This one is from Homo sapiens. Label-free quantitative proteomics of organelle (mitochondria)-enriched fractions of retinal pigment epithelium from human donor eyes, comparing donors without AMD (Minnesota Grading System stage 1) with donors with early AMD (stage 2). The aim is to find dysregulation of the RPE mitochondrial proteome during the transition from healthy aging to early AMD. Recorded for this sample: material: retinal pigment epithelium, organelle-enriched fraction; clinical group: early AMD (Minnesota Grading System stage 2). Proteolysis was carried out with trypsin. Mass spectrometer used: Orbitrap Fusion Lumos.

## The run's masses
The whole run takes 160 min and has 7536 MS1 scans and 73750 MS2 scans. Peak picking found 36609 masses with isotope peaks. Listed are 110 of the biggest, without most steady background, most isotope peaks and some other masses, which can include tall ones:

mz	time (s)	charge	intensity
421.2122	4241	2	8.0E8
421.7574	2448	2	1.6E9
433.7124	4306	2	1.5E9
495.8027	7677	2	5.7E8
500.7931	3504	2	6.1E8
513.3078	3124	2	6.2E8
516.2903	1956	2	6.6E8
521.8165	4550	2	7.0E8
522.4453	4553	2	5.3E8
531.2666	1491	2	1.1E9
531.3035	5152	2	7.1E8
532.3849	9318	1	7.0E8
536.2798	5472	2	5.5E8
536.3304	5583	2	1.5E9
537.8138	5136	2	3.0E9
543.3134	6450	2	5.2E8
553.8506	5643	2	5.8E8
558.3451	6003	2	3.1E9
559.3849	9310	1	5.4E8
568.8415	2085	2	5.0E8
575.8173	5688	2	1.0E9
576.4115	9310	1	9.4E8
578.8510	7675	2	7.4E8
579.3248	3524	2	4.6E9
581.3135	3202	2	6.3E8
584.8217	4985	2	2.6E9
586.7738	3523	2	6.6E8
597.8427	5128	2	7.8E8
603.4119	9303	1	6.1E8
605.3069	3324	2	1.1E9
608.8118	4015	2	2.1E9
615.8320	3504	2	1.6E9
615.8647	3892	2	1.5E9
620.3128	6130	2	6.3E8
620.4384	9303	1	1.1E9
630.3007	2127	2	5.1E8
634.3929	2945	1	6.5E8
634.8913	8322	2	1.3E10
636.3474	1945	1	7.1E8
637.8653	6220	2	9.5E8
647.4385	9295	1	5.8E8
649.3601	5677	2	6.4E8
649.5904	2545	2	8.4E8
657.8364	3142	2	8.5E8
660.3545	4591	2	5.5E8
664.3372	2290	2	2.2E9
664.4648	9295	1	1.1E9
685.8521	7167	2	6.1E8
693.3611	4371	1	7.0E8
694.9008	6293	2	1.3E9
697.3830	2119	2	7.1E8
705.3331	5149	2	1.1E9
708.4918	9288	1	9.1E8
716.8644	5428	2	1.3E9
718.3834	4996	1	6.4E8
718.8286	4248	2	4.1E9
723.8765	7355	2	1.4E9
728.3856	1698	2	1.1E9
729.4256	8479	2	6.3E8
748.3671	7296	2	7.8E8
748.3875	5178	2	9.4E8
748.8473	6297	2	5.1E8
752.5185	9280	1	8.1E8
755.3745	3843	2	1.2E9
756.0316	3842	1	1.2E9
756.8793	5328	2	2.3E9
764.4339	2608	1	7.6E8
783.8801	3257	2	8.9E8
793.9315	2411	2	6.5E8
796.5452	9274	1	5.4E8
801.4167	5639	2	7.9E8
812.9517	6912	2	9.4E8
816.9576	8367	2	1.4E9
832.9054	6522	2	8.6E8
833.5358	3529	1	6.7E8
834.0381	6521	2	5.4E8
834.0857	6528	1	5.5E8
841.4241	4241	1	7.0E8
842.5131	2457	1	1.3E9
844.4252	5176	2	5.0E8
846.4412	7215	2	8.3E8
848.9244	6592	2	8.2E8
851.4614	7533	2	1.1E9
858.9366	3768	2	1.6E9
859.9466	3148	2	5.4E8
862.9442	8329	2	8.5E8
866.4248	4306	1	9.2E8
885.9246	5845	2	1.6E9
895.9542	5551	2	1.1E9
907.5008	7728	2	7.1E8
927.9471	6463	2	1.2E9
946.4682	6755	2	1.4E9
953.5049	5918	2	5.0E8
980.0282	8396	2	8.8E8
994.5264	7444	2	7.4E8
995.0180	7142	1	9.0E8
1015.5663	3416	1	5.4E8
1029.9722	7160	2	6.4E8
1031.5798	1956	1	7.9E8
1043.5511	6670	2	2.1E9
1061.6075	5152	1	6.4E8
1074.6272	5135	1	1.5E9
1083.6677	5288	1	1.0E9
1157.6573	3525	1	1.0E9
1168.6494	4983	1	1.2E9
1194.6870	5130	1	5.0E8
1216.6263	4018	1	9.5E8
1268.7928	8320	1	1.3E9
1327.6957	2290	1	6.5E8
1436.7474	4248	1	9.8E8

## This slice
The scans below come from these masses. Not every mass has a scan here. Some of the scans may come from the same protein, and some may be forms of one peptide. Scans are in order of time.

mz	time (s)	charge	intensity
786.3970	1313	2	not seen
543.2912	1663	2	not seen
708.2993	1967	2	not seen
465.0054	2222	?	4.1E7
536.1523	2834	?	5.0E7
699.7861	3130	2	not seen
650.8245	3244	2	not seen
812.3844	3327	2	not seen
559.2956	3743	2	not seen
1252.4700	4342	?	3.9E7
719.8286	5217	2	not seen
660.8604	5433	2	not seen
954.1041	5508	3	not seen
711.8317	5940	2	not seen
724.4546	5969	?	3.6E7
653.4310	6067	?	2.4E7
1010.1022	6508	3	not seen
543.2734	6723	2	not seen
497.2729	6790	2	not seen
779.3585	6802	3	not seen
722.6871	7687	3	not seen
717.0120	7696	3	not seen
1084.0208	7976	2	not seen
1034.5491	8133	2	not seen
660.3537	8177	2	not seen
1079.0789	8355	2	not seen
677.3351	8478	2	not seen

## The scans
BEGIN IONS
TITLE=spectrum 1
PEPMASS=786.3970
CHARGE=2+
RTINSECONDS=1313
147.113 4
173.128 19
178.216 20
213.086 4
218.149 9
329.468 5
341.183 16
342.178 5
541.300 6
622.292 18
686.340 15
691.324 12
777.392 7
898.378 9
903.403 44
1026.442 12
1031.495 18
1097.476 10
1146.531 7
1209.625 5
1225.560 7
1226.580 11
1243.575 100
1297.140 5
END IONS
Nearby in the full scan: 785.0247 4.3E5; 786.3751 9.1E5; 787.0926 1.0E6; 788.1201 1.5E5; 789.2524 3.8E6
Marked peaks: [(147.113, "y1"), (173.128, "a2"), (213.086, "internal PD"), (218.149, "y2"), (341.183, "internal KPD"), (541.300, "b5"), (622.292, "y11++"), (686.340, "y12++"), (691.324, "y6"), (777.392, "p-H2O++"), (903.403, "y8"), (1031.495, "y9"), (1146.531, "y10"), (1225.560, "y11-H2O"), (1226.580, "b11"), (1243.575, "y11")]
Sequences that fit:
  SLKPDKPDSEEQAK | very high

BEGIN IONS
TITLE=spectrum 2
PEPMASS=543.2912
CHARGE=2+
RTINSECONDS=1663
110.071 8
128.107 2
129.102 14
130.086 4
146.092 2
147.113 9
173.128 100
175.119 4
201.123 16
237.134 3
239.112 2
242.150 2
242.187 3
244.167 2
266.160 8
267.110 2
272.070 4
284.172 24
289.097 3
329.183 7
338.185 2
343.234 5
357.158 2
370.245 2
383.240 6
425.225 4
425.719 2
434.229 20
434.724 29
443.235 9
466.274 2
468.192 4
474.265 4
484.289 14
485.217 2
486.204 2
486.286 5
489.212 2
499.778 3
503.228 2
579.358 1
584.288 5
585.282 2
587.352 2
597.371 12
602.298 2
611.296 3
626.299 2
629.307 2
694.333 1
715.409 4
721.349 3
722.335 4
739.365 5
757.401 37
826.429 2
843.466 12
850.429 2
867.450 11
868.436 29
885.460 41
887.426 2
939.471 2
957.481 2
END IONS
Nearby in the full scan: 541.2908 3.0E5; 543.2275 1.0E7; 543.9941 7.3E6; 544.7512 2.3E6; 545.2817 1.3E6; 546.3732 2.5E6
Marked peaks: [(110.071, "imm. H"), (129.102, "y1-H2O"), (130.086, "y1-NH3"), (147.113, "y1"), (173.128, "a2"), (201.123, "b2"), (237.134, "internal VH"), (242.150, "internal IQ"), (266.160, "y2-H2O"), (284.172, "y2"), (289.097, "internal QC[+57.0215]"), (329.183, "b3"), (338.185, "internal TVH"), (383.240, "y3"), (434.229, "y7-H2O++"), (434.724, "y7-NH3++"), (443.235, "y7++"), (466.274, "y4-H2O"), (484.289, "y4"), (489.212, "b4"), (499.778, "y8++"), (503.228, "internal QC[+57.0215]LT"), (579.358, "y5-H2O"), (584.288, "b5-H2O"), (597.371, "y5"), (602.298, "b5"), (757.401, "y6"), (867.450, "y7-H2O"), (868.436, "y7-NH3"), (885.460, "y7"), (939.471, "b8")]
Sequences that fit:
  SIQC[+57.0215]LTVHK | very high
Looks chimeric with: IKQQIALDR/2 at m/z 542.83, with y1 175.119, b2 242.187, b3 370.245, y4 474.265, y5 587.352, y6 715.409, y7 843.466

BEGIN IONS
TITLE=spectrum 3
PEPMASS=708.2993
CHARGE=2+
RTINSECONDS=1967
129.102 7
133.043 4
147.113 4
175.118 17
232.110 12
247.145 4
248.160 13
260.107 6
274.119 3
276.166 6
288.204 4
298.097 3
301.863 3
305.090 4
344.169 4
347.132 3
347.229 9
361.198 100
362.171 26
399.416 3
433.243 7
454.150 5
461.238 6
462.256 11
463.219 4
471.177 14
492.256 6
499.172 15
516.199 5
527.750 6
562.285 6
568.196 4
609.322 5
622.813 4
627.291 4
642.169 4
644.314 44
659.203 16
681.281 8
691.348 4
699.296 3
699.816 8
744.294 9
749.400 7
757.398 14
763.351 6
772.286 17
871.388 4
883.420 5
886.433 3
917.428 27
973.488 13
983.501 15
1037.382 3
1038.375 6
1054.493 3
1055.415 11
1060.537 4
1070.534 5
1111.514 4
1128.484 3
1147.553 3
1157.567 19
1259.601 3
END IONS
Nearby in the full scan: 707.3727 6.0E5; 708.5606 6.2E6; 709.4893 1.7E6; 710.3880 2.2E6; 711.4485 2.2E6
Marked peaks: [(133.043, "a1"), (175.118, "y1"), (274.119, "internal C[+57.0215]I"), (298.097, "internal HC[+57.0215]"), (305.090, "b3"), (344.169, "y2-NH3"), (361.198, "y2"), (471.177, "a5"), (499.172, "b5"), (527.750, "y8++"), (627.291, "y5-NH3"), (644.314, "y5"), (659.203, "b6"), (699.296, "p-H2O++"), (744.294, "a7"), (757.398, "y6"), (772.286, "b7"), (917.428, "y7"), (1037.382, "b10-H2O"), (1054.493, "y8"), (1111.514, "y9")]
Sequences that fit:
  C[+57.0215]GSGHC[+57.0215]IPADWR | very high

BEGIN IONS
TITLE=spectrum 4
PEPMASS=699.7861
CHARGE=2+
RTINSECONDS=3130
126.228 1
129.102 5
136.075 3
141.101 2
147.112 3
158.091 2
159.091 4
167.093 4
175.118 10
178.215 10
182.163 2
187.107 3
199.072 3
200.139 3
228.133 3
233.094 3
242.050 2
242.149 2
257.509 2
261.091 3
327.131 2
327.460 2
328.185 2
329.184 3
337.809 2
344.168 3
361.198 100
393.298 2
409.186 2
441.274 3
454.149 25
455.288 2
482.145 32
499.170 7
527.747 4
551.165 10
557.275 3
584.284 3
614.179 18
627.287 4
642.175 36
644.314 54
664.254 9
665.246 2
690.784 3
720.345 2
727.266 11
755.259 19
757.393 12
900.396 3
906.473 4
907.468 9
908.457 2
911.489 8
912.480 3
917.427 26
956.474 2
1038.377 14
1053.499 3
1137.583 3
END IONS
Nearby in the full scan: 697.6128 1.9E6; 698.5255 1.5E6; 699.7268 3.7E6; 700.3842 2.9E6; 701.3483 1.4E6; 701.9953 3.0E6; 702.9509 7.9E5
Against scan 3, the neutral mass is about 17.03 Da lighter. The peaks in common include scan 3's y1, y2, y5, y6, y7 and y8++. Shifted by that mass: that scan's b5 to 482.145, b6 to 642.175, b7 to 755.259.
Marked peaks: [(158.091, "y1-NH3"), (159.091, "imm. W"), (175.118, "y1"), (344.168, "y2-NH3"), (361.198, "y2"), (454.149, "a5"), (482.145, "b5"), (527.747, "y8++"), (614.179, "a6"), (627.287, "y5-NH3"), (642.175, "b6"), (644.314, "y5"), (690.784, "p-H2O++"), (727.266, "a7"), (755.259, "b7"), (757.393, "y6"), (900.396, "y7-NH3"), (917.427, "y7"), (1038.377, "b10")]
Sequences that fit:
  C[+39.9949]GSGHC[+57.0215]IPADWR | moderate

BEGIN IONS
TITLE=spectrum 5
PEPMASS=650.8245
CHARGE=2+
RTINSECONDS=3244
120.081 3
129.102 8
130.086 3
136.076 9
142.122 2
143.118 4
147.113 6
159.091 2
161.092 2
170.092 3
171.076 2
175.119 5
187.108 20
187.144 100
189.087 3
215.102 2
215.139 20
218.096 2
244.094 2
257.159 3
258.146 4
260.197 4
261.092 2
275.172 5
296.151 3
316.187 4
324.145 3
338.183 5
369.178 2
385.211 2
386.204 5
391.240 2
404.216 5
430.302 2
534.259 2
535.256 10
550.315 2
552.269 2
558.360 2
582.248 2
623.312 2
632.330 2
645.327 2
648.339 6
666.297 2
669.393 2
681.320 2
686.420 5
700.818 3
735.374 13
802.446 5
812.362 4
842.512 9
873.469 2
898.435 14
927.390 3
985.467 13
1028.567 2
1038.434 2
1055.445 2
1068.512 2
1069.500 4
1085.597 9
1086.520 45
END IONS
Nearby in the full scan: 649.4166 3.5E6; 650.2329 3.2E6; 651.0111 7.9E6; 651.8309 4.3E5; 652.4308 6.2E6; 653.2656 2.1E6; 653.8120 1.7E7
Marked peaks: [(129.102, "y1-H2O"), (130.086, "y1-NH3"), (136.076, "imm. Y"), (147.113, "y1"), (161.092, "internal TS-CO"), (171.076, "internal TS-H2O"), (187.144, "a2"), (189.087, "internal TS"), (215.139, "b2"), (257.159, "y2-H2O"), (258.146, "y2-NH3"), (261.092, "internal ME"), (275.172, "y2"), (316.187, "b3"), (385.211, "b4-H2O"), (386.204, "y3-H2O"), (404.216, "y3"), (535.256, "y4"), (648.339, "y5"), (735.374, "y6"), (898.435, "y7"), (985.467, "y8"), (1068.512, "y9-H2O"), (1086.520, "y9")]
Sequences that fit:
  TITSYSLMEQK | very high

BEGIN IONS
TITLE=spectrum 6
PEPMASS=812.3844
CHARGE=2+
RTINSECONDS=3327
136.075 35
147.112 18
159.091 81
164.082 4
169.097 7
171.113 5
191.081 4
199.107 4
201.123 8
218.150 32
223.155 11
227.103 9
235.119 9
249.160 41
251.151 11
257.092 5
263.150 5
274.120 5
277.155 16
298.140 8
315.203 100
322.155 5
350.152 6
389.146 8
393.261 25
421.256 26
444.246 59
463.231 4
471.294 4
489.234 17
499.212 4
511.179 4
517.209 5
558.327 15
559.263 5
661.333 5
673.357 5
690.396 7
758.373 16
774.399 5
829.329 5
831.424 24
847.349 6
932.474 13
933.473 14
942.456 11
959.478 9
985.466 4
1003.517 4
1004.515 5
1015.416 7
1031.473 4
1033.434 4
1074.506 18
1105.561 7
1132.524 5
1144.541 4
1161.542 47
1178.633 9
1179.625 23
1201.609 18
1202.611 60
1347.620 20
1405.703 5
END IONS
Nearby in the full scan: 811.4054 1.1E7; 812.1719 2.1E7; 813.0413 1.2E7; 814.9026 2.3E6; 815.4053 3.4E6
Marked peaks: [(136.075, "imm. Y"), (147.112, "y1"), (159.091, "imm. W"), (169.097, "internal PA"), (201.123, "y2-NH3"), (218.150, "y2"), (249.160, "a2"), (274.120, "internal WS"), (277.155, "b2"), (315.203, "y3"), (322.155, "internal YW-CO"), (350.152, "internal YW"), (389.146, "internal WSD"), (463.231, "b3"), (471.294, "y5"), (558.327, "y6"), (673.357, "y7"), (774.399, "y8"), (831.424, "y9"), (942.456, "y10-NH3"), (959.478, "y10"), (1074.506, "y11"), (1161.542, "y12"), (1347.620, "y13")]
Sequences that fit:
  LYWSDQGTDSGVPAK | very high
Looks chimeric with: AVLHPTAPLYDPEAK/2 at m/z 811.43, with b2 171.113, b4 421.256, y4 444.246, b7 690.396, y8 932.474, y9 1003.517, y11 1201.609

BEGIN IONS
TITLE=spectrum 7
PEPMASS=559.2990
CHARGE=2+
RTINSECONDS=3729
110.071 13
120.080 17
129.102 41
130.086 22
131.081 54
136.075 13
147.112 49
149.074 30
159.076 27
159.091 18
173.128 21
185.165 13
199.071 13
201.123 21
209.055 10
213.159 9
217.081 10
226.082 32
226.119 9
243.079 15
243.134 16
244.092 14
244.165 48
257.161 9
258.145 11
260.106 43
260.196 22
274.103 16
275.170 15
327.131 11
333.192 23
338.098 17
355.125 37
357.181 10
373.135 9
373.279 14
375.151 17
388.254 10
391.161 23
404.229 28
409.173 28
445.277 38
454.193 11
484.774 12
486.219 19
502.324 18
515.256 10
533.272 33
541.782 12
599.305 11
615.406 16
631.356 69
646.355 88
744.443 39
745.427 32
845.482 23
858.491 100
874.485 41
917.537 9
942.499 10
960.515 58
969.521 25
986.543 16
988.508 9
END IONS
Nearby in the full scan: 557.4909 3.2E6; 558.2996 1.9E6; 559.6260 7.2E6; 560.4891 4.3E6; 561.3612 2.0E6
Marked peaks: [(129.102, "y1-H2O"), (130.086, "y1-NH3"), (147.112, "y1"), (243.079, "b2-NH3"), (260.106, "b2"), (260.196, "y2"), (373.279, "y3"), (484.774, "y8-H2O++"), (486.219, "internal NEIE"), (502.324, "y4"), (615.406, "y5"), (744.443, "y6"), (858.491, "y7"), (969.521, "y8-NH3"), (986.543, "y8")]
Sequences that fit:
  MQNEIEILK | very high
Looks chimeric with: SADTLWGIQK/2 at m/z 559.79, with b2 159.076, b3 274.103, y2 275.170, b4 375.151, y3 388.254, y4 445.277, y5 631.356, y7 845.482, y8 960.515

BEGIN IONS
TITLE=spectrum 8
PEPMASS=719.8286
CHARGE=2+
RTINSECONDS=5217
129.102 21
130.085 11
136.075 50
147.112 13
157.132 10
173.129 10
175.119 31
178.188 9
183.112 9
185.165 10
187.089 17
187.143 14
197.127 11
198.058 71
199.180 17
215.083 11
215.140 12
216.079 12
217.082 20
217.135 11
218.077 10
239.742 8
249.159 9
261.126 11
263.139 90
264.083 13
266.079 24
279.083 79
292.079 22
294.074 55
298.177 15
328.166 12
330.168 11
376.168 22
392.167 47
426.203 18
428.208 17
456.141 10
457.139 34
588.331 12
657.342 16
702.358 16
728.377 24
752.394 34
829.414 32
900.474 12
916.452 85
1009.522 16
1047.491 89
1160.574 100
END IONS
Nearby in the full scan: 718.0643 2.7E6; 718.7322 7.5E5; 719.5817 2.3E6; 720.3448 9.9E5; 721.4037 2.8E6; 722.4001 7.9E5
Marked peaks: [(136.075, "imm. Y"), (175.119, "y1"), (215.083, "b2-CH4SO"), (261.126, "internal M[+15.9949]L"), (279.083, "b2"), (328.166, "b3-CH4SO"), (392.167, "b3"), (728.377, "y6"), (829.414, "y7"), (916.452, "y8"), (1047.491, "y9"), (1160.574, "y10")]
Sequences that fit:
  MM[+15.9949]LMSTATAFYR | low
  M[+15.9949]MLMSTATAFYR | low
The peaks do not settle the modification site.

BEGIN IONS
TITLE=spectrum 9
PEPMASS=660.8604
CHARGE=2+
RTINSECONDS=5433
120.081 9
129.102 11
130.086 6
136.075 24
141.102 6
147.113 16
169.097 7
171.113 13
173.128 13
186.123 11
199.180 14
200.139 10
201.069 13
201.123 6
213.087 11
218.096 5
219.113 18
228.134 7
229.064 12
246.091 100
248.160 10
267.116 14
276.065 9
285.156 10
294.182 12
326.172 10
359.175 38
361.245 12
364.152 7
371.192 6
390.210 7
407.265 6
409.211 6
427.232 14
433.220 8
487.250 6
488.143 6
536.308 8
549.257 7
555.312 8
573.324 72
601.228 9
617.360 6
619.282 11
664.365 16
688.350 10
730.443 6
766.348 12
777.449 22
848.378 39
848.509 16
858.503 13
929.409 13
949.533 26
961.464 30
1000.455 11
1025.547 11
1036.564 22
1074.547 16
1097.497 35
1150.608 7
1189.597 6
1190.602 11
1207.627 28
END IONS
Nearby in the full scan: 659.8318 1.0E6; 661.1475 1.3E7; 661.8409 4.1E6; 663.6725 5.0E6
Marked peaks: [(136.075, "imm. Y"), (364.152, "b3"), (617.360, "y5"), (730.443, "y6"), (858.503, "y7")]
Sequences that fit:
  AEYVQLVTELR | high
  GLELERSELFK | very low
More than one peptide fits the precursor and some of the fragments.
Looks chimeric with: TVTNAVVTVPAYFNDSQR/3 at m/z 661.34, with b2 201.123, y3 390.210, b5 487.250, y5 619.282, y6 766.348, y7 929.409, y8 1000.455, y9 1097.497

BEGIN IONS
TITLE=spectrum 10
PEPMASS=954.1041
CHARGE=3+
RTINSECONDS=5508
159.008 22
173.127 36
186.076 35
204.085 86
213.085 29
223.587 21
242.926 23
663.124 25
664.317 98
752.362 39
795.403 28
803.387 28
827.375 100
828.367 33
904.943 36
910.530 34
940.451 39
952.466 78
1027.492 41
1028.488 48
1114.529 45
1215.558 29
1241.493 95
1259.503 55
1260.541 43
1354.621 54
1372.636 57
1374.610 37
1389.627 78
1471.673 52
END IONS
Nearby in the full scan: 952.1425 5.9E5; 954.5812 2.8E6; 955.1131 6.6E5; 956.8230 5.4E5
Marked peaks: [(664.317, "y6"), (827.375, "y7"), (940.451, "y8"), (1027.492, "y9"), (1028.488, "y9 isotope"), (1114.529, "y10"), (1215.558, "y11"), (1241.493, "b12-H2O"), (1259.503, "b12"), (1354.621, "b13-H2O"), (1372.636, "y13-NH3"), (1389.627, "y13"), (1471.673, "b14")]
Sequences that fit:
  DSMEEVHGSSLSLVSSTSSLYSTAEEK | high

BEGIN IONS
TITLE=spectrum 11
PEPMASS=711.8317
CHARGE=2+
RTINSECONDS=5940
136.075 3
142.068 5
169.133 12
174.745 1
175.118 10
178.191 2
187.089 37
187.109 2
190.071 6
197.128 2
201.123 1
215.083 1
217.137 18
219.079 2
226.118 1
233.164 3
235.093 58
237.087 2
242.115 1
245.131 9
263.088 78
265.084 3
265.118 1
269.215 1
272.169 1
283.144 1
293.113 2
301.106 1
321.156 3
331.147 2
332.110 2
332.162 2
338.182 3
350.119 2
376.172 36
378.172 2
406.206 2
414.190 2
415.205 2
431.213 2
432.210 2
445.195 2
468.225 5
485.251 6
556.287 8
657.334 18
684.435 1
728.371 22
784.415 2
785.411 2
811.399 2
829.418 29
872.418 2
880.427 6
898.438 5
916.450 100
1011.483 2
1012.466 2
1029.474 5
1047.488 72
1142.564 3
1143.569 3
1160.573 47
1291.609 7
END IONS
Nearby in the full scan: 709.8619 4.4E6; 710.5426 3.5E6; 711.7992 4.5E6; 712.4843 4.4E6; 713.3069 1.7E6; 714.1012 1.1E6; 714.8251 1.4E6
Marked peaks: [(136.075, "imm. Y"), (175.118, "y1"), (217.137, "internal ML-CO"), (219.079, "internal MS"), (235.093, "a2"), (245.131, "internal ML"), (263.088, "b2"), (321.156, "y2-NH3"), (332.162, "internal LMS"), (338.182, "y2"), (376.172, "b3"), (406.206, "y7-H2O++"), (468.225, "y3-NH3"), (485.251, "y3"), (556.287, "y4"), (657.334, "y5"), (728.371, "y6"), (829.418, "y7"), (898.438, "y8-H2O"), (916.450, "y8"), (1029.474, "y9-H2O"), (1047.488, "y9"), (1142.564, "y10-H2O"), (1143.569, "y10-H2O isotope"), (1160.573, "y10"), (1291.609, "y11")]
Sequences that fit:
  MMLMSTATAFYR | very high

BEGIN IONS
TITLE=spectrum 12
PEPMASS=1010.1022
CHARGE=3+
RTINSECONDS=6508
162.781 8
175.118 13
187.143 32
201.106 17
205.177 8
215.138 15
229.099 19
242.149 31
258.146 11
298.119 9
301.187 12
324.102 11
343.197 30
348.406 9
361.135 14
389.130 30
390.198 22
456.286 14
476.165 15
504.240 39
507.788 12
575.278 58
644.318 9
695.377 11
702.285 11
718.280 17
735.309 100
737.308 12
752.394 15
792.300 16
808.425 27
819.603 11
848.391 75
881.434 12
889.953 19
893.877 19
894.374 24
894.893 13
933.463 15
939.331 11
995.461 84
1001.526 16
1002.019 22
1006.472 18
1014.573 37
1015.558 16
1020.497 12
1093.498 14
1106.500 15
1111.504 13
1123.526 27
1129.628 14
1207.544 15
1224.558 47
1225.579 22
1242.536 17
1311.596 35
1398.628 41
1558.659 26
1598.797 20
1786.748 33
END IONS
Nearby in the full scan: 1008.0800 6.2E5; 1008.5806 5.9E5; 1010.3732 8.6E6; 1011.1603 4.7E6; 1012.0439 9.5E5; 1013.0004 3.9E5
Marked peaks: [(187.143, "a2"), (201.106, "internal MP-CO"), (215.138, "b2"), (229.099, "internal MP"), (242.149, "internal LQ"), (258.146, "y2-H2O"), (324.102, "internal YC[+57.0215]"), (343.197, "b3"), (389.130, "internal C[+57.0215]MP"), (390.198, "y3"), (476.165, "internal PMC[+57.0215]S"), (504.240, "y4"), (575.278, "y5"), (718.280, "y6-NH3"), (735.309, "y6"), (848.391, "y7"), (893.877, "y15++"), (894.374, "y15++ isotope"), (933.463, "b9-H2O"), (995.461, "y8"), (1093.498, "b10-H2O"), (1106.500, "y9-NH3"), (1111.504, "b10"), (1123.526, "y9"), (1207.544, "y10-NH3"), (1224.558, "y10"), (1242.536, "b11"), (1311.596, "y11"), (1398.628, "y12"), (1558.659, "y13"), (1786.748, "y15")]
Sequences that fit:
  TLQLSGSTYC[+57.0215]MPMC[+57.0215]SSTQFLC[+57.0215]ANNEK | very high

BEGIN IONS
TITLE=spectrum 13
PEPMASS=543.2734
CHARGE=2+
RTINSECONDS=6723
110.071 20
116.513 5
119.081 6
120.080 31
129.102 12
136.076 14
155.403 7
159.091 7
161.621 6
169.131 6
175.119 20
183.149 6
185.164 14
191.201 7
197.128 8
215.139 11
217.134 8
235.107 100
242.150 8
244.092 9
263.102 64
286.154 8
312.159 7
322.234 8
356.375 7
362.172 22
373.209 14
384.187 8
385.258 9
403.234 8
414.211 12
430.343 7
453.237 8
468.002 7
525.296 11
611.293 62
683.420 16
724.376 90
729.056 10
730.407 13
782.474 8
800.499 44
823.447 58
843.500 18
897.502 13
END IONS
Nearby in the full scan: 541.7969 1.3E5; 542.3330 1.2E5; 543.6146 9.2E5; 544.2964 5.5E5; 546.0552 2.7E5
Marked peaks: [(120.080, "imm. F"), (136.076, "imm. Y"), (159.091, "imm. W"), (175.119, "y1"), (235.107, "a2"), (263.102, "b2"), (362.172, "b3"), (611.293, "y4"), (724.376, "y5"), (823.447, "y6")]
Sequences that fit:
  DFVLSWYR | very high

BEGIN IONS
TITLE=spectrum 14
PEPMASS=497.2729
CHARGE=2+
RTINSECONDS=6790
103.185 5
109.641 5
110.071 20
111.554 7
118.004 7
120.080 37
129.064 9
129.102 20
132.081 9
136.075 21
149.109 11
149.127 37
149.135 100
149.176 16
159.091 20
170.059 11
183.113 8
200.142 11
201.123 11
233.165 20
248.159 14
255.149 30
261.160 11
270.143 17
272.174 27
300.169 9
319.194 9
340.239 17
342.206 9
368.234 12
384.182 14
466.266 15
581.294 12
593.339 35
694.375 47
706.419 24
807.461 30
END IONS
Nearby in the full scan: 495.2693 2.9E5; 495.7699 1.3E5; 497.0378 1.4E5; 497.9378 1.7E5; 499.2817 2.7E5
Marked peaks: [(120.080, "imm. F"), (129.102, "y1-H2O"), (159.091, "imm. W"), (593.339, "y5"), (706.419, "y6"), (807.461, "y7")]
Sequences that fit:
  WTLALDFK | moderate

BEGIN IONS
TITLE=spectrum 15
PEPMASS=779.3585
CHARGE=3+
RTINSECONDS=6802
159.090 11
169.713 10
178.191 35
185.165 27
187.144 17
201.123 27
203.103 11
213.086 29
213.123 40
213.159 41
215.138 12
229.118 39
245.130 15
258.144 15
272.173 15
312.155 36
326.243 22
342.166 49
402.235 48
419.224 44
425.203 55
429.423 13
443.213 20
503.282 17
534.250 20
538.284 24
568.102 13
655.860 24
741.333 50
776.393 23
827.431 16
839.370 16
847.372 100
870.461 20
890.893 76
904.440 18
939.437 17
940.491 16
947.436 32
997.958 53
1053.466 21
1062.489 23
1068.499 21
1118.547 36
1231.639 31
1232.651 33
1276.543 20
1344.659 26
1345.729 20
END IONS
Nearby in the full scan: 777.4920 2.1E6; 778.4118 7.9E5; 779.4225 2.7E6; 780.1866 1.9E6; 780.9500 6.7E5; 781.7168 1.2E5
Marked peaks: [(159.090, "imm. W"), (187.144, "internal TL-CO"), (201.123, "internal LS"), (213.086, "internal PD"), (213.123, "b2"), (215.138, "internal TL"), (229.118, "internal VE"), (258.144, "y2-NH3"), (342.166, "b3"), (419.224, "y4"), (425.203, "b4-H2O"), (443.213, "b4"), (534.250, "y5"), (538.284, "b5-H2O"), (741.333, "y12++"), (847.372, "y14++"), (890.893, "y15++"), (904.440, "y8"), (947.436, "y16++"), (997.958, "y17++"), (1053.466, "y18-H2O++"), (1062.489, "y18++")]
Sequences that fit:
  [+42.0106]-AVETLSPDWEFDRVDDGSQK | high

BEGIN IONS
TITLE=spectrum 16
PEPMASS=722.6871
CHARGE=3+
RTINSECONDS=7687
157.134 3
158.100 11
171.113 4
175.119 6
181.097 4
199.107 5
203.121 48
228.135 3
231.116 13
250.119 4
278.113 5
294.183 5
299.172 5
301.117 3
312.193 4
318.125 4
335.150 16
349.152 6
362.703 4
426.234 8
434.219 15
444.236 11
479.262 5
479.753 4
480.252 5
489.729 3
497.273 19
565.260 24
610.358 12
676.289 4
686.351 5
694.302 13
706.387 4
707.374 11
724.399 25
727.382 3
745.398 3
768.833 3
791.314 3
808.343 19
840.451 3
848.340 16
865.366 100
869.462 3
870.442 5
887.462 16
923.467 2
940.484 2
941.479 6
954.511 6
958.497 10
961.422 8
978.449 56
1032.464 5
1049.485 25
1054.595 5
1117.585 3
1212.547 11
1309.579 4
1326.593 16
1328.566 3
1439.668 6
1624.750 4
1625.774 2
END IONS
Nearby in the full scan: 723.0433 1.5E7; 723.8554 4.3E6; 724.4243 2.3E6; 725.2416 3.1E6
Marked peaks: [(171.113, "internal LG"), (175.119, "y1"), (181.097, "internal PT-H2O"), (199.107, "internal PT"), (203.121, "a2"), (228.135, "internal IN"), (231.116, "b2"), (250.119, "internal NY-CO"), (278.113, "internal NY"), (294.183, "internal PTI-H2O"), (299.172, "internal INA"), (301.117, "internal GNE"), (312.193, "internal PTI"), (318.125, "y2-NH3"), (335.150, "y2"), (349.152, "internal NYA"), (426.234, "internal PTIN"), (434.219, "y3"), (489.729, "y8++"), (497.273, "internal PTINA"), (565.260, "y4"), (610.358, "internal PTINAI"), (676.289, "y5-H2O"), (694.302, "y5"), (727.382, "b7"), (791.314, "y6-NH3"), (808.343, "y6"), (848.340, "y7-NH3"), (865.366, "y7"), (954.511, "b9"), (961.422, "y8-NH3"), (978.449, "y8"), (1032.464, "y9-NH3"), (1049.485, "y9"), (1212.547, "y10"), (1309.579, "y11-NH3"), (1326.593, "y11"), (1439.668, "y12"), (1624.750, "y14")]
Sequences that fit:
  MVPTINAINYALGNEMVC[+57.0215]R | very high

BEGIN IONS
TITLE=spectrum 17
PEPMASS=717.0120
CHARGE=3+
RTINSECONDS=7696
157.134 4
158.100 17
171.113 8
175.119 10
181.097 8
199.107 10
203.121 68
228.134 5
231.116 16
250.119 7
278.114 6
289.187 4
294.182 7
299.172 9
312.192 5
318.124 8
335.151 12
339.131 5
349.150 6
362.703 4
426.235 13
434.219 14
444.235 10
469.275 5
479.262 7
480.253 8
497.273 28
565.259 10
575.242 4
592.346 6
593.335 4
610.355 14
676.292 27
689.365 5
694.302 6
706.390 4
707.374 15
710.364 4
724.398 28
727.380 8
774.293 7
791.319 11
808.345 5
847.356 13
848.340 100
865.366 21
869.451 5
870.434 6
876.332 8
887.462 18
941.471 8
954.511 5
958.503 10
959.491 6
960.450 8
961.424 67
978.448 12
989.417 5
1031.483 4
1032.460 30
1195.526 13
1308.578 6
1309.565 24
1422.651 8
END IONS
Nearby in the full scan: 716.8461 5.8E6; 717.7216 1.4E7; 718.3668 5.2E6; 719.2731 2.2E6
Against scan 16, the neutral mass is about 17.03 Da lighter. The peaks in common include that scan's b2, b7, b9, y1, y2, y3, y4 and y5. Shifted by that mass: that scan's y6 to 791.319, y7 to 848.340, y8 to 961.424, y9 to 1032.460, y10 to 1195.526.
Marked peaks: [(171.113, "internal LG"), (175.119, "y1"), (181.097, "internal PT-H2O"), (199.107, "internal PT"), (203.121, "a2"), (228.134, "internal IN"), (231.116, "b2"), (250.119, "internal NY-CO"), (278.114, "internal NY"), (294.182, "internal PTI-H2O"), (299.172, "internal INA"), (312.192, "internal PTI"), (318.124, "y2-NH3"), (335.151, "y2"), (349.150, "internal NYA"), (426.235, "internal PTIN"), (434.219, "y3"), (497.273, "internal PTINA"), (565.259, "y4"), (610.355, "internal PTINAI"), (676.292, "y5-H2O"), (694.302, "y5"), (727.380, "b7"), (774.293, "y6-NH3"), (791.319, "y6"), (848.340, "y7"), (954.511, "b9"), (961.424, "y8"), (1032.460, "y9"), (1195.526, "y10"), (1309.565, "y11"), (1422.651, "y12")]
Sequences that fit:
  MVPTINAINYALGN[-17.0265]EMVC[+57.0215]R | moderate

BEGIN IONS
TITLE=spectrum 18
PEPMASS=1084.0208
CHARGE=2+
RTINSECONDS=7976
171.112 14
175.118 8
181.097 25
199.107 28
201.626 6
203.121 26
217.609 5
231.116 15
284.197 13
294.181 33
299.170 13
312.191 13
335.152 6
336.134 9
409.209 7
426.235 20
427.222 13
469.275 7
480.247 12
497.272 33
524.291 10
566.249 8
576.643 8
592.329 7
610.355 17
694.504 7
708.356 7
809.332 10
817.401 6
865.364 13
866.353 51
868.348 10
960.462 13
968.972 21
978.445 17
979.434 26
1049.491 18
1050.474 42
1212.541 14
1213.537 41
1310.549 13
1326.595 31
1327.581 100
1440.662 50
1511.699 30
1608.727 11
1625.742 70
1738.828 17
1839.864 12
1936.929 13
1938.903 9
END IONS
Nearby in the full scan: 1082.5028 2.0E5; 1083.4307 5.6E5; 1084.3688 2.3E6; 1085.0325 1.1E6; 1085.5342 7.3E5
Relative to scan 16, this peptide measures about 0.99 Da heavier. The peaks in common include scan 16's b2, y1 and y2. Shifted by that mass: scan 16's y6 to 809.332, y7 to 866.353, y8 to 979.434, y9 to 1050.474, y10 to 1213.537.
Marked peaks: [(171.112, "internal LG"), (175.118, "y1"), (181.097, "internal PT-H2O"), (199.107, "internal PT"), (203.121, "a2"), (231.116, "b2"), (294.181, "internal PTI-H2O"), (299.170, "internal INA"), (312.191, "internal PTI"), (335.152, "y2"), (426.235, "internal PTIN"), (497.272, "internal PTINA"), (524.291, "b5-H2O"), (610.355, "internal PTINAI"), (809.332, "y6"), (866.353, "y7"), (960.462, "y17-NH3++"), (968.972, "y17++"), (979.434, "y8"), (1050.474, "y9"), (1213.537, "y10"), (1310.549, "y11-NH3"), (1327.581, "y11"), (1440.662, "y12"), (1511.699, "y13"), (1608.727, "y14-NH3"), (1625.742, "y14"), (1738.828, "y15"), (1839.864, "y16"), (1936.929, "y17")]
Sequences that fit:
  MVPTINAINYALGN[+0.9840]EMVC[+57.0215]R | high

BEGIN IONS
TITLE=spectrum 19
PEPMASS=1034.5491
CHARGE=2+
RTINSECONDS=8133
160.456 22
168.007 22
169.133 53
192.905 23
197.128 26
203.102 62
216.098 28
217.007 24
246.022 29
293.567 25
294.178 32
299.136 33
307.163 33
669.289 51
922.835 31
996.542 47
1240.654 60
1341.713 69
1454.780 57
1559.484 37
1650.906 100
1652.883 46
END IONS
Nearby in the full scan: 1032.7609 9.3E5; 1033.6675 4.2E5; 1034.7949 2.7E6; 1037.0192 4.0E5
Marked peaks: [(169.133, "internal PV-CO"), (197.128, "internal PV"), (203.102, "b2"), (216.098, "internal SQ"), (294.178, "y2"), (1240.654, "y10"), (1341.713, "y11"), (1454.780, "y12"), (1650.906, "y14")]
Sequences that fit:
  TTSQPVLTSQQIETIFFK | high

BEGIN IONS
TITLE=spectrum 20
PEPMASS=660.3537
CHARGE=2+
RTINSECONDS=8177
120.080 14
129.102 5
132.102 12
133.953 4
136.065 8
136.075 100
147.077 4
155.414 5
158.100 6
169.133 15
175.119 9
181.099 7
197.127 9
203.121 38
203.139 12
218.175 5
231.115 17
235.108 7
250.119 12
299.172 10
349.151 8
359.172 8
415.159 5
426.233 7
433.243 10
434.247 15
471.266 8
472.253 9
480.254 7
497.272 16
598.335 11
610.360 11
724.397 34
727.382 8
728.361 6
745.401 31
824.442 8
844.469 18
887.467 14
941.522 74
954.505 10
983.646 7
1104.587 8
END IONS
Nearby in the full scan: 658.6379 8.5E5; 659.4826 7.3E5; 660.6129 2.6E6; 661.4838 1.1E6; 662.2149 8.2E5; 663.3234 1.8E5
Relative to scan 16, this peptide measures about 846.35 Da lighter. The peaks in common include scan 16's b2, b7 and b9. Shifted by that mass: that scan's y8 to 132.102 (y1 here), y9 to 203.139 (y2 here).
Marked peaks: [(132.102, "y1"), (136.075, "imm. Y"), (203.121, "a2"), (203.139, "y2"), (231.115, "b2"), (299.172, "internal INA"), (349.151, "internal NYA"), (426.233, "internal PTIN"), (497.272, "internal PTINA"), (610.360, "internal PTINAI"), (727.382, "b7"), (954.505, "b9")]
Sequences that fit:
  MVPTINAINYAL | high

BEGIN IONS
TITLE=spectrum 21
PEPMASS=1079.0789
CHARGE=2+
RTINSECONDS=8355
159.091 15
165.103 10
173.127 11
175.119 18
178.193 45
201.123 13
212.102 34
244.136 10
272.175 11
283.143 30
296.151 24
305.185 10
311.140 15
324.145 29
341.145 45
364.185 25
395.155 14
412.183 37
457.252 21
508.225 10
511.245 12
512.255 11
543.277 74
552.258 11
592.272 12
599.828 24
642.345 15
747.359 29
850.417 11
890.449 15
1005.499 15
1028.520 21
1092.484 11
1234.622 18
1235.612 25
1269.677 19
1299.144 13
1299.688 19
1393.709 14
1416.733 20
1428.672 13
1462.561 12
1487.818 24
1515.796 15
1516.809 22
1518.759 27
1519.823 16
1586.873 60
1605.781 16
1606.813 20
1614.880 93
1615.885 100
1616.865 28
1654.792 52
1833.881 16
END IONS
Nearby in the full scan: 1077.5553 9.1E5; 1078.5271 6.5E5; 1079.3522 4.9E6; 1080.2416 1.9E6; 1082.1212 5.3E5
Marked peaks: [(244.136, "b2"), (341.145, "internal PNE"), (412.183, "internal PNEA"), (543.277, "y5"), (599.828, "b12++"), (642.345, "y6"), (747.359, "b7"), (1028.520, "b10"), (1269.677, "b13"), (1416.733, "b14"), (1487.818, "a15"), (1515.796, "b15"), (1516.809, "b15 isotope"), (1586.873, "a16"), (1614.880, "b16"), (1615.885, "b16 isotope")]
Sequences that fit:
  RSSVSTEPLALGAFVVPNEAI | high

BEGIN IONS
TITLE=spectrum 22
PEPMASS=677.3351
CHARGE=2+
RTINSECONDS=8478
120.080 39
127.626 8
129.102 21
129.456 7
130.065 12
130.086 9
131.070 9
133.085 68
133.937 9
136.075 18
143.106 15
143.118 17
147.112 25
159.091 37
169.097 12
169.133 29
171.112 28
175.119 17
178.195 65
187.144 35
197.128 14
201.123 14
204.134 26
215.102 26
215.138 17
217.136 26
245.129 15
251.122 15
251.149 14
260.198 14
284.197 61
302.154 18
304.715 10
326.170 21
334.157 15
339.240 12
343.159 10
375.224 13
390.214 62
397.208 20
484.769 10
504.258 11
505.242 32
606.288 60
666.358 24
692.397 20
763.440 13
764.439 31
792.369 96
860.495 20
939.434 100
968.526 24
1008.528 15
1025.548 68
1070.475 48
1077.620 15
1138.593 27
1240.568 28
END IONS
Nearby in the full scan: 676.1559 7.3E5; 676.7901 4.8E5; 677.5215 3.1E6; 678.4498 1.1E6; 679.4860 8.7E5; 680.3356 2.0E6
Marked peaks: [(120.080, "imm. F"), (129.102, "y1-H2O"), (130.086, "y1-NH3"), (143.118, "a2"), (147.112, "y1"), (159.091, "imm. W"), (171.112, "b2"), (204.134, "y2"), (284.197, "b3"), (302.154, "internal GLM"), (334.157, "internal FW"), (390.214, "y3"), (505.242, "y4"), (606.288, "y5"), (792.369, "y6"), (939.434, "y7"), (1070.475, "y8"), (1240.568, "y10")]
Sequences that fit:
  LGLMFWTDWGK | very high

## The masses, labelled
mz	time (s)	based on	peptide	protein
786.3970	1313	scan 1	SLKPDKPDSEEQAK	CTNNAL1
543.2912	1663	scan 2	SIQC[+57.0215]LTVHK	WDR1
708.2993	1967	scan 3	C[+57.0215]GSGHC[+57.0215]IPADWR	LRP2
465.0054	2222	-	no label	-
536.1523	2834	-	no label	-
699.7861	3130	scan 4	C[+39.9949]GSGHC[+57.0215]IPADWR (uncertain)	LRP2, if the peptide is right
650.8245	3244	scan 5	TITSYSLMEQK	RGR
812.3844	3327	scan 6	LYWSDQGTDSGVPAK	LRP2
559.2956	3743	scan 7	MQNEIEILK	NAV3
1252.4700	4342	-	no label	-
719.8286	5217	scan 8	MM[+15.9949]LMSTATAFYR (site uncertain)	MGST1
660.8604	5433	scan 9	AEYVQLVTELR	HACE1
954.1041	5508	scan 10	DSMEEVHGSSLSLVSSTSSLYSTAEEK	NAV3
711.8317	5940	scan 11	MMLMSTATAFYR	MGST1
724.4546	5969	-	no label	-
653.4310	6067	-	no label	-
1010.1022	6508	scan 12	TLQLSGSTYC[+57.0215]MPMC[+57.0215]SSTQFLC[+57.0215]ANNEK	LRP2
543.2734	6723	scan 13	DFVLSWYR	SNX19
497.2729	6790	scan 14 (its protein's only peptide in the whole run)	WTLALDFK (uncertain)	PTH1R, if the peptide is right (rests on one peptide)
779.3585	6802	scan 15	[+42.0106]-AVETLSPDWEFDRVDDGSQK	WASHC4
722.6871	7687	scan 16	MVPTINAINYALGNEMVC[+57.0215]R	RGR
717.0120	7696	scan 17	MVPTINAINYALGN[-17.0265]EMVC[+57.0215]R (uncertain)	RGR, if the peptide is right
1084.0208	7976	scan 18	MVPTINAINYALGN[+0.9840]EMVC[+57.0215]R	RGR
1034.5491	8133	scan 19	TTSQPVLTSQQIETIFFK	BCR
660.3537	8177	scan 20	MVPTINAINYAL	RGR
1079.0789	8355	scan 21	RSSVSTEPLALGAFVVPNEAI	EXOG
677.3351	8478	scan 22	LGLMFWTDWGK	LRP2

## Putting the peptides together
- Scans 3, 6, 12 and 22: 4 peptides of Low-density lipoprotein receptor-related protein 2 (LRP2, P98164). These scans cover residues 35-46, 1885-1899, 3499-3524 and 4196-4206 of its 4655 residues. Scan 4 may belong here too.
- Scans 5, 16, 18 and 20: 3 peptides of RPE-retinal G protein-coupled receptor (RGR, P47804). These scans cover residues 192-202 and 256-274 of its 291 residues. Scan 17 may belong here too.
- Scans 7 and 10: 2 peptides of Neuron navigator 3 (NAV3, Q8IVL0). These scans cover residues 1539-1565 and 1838-1846 of its 2385 residues.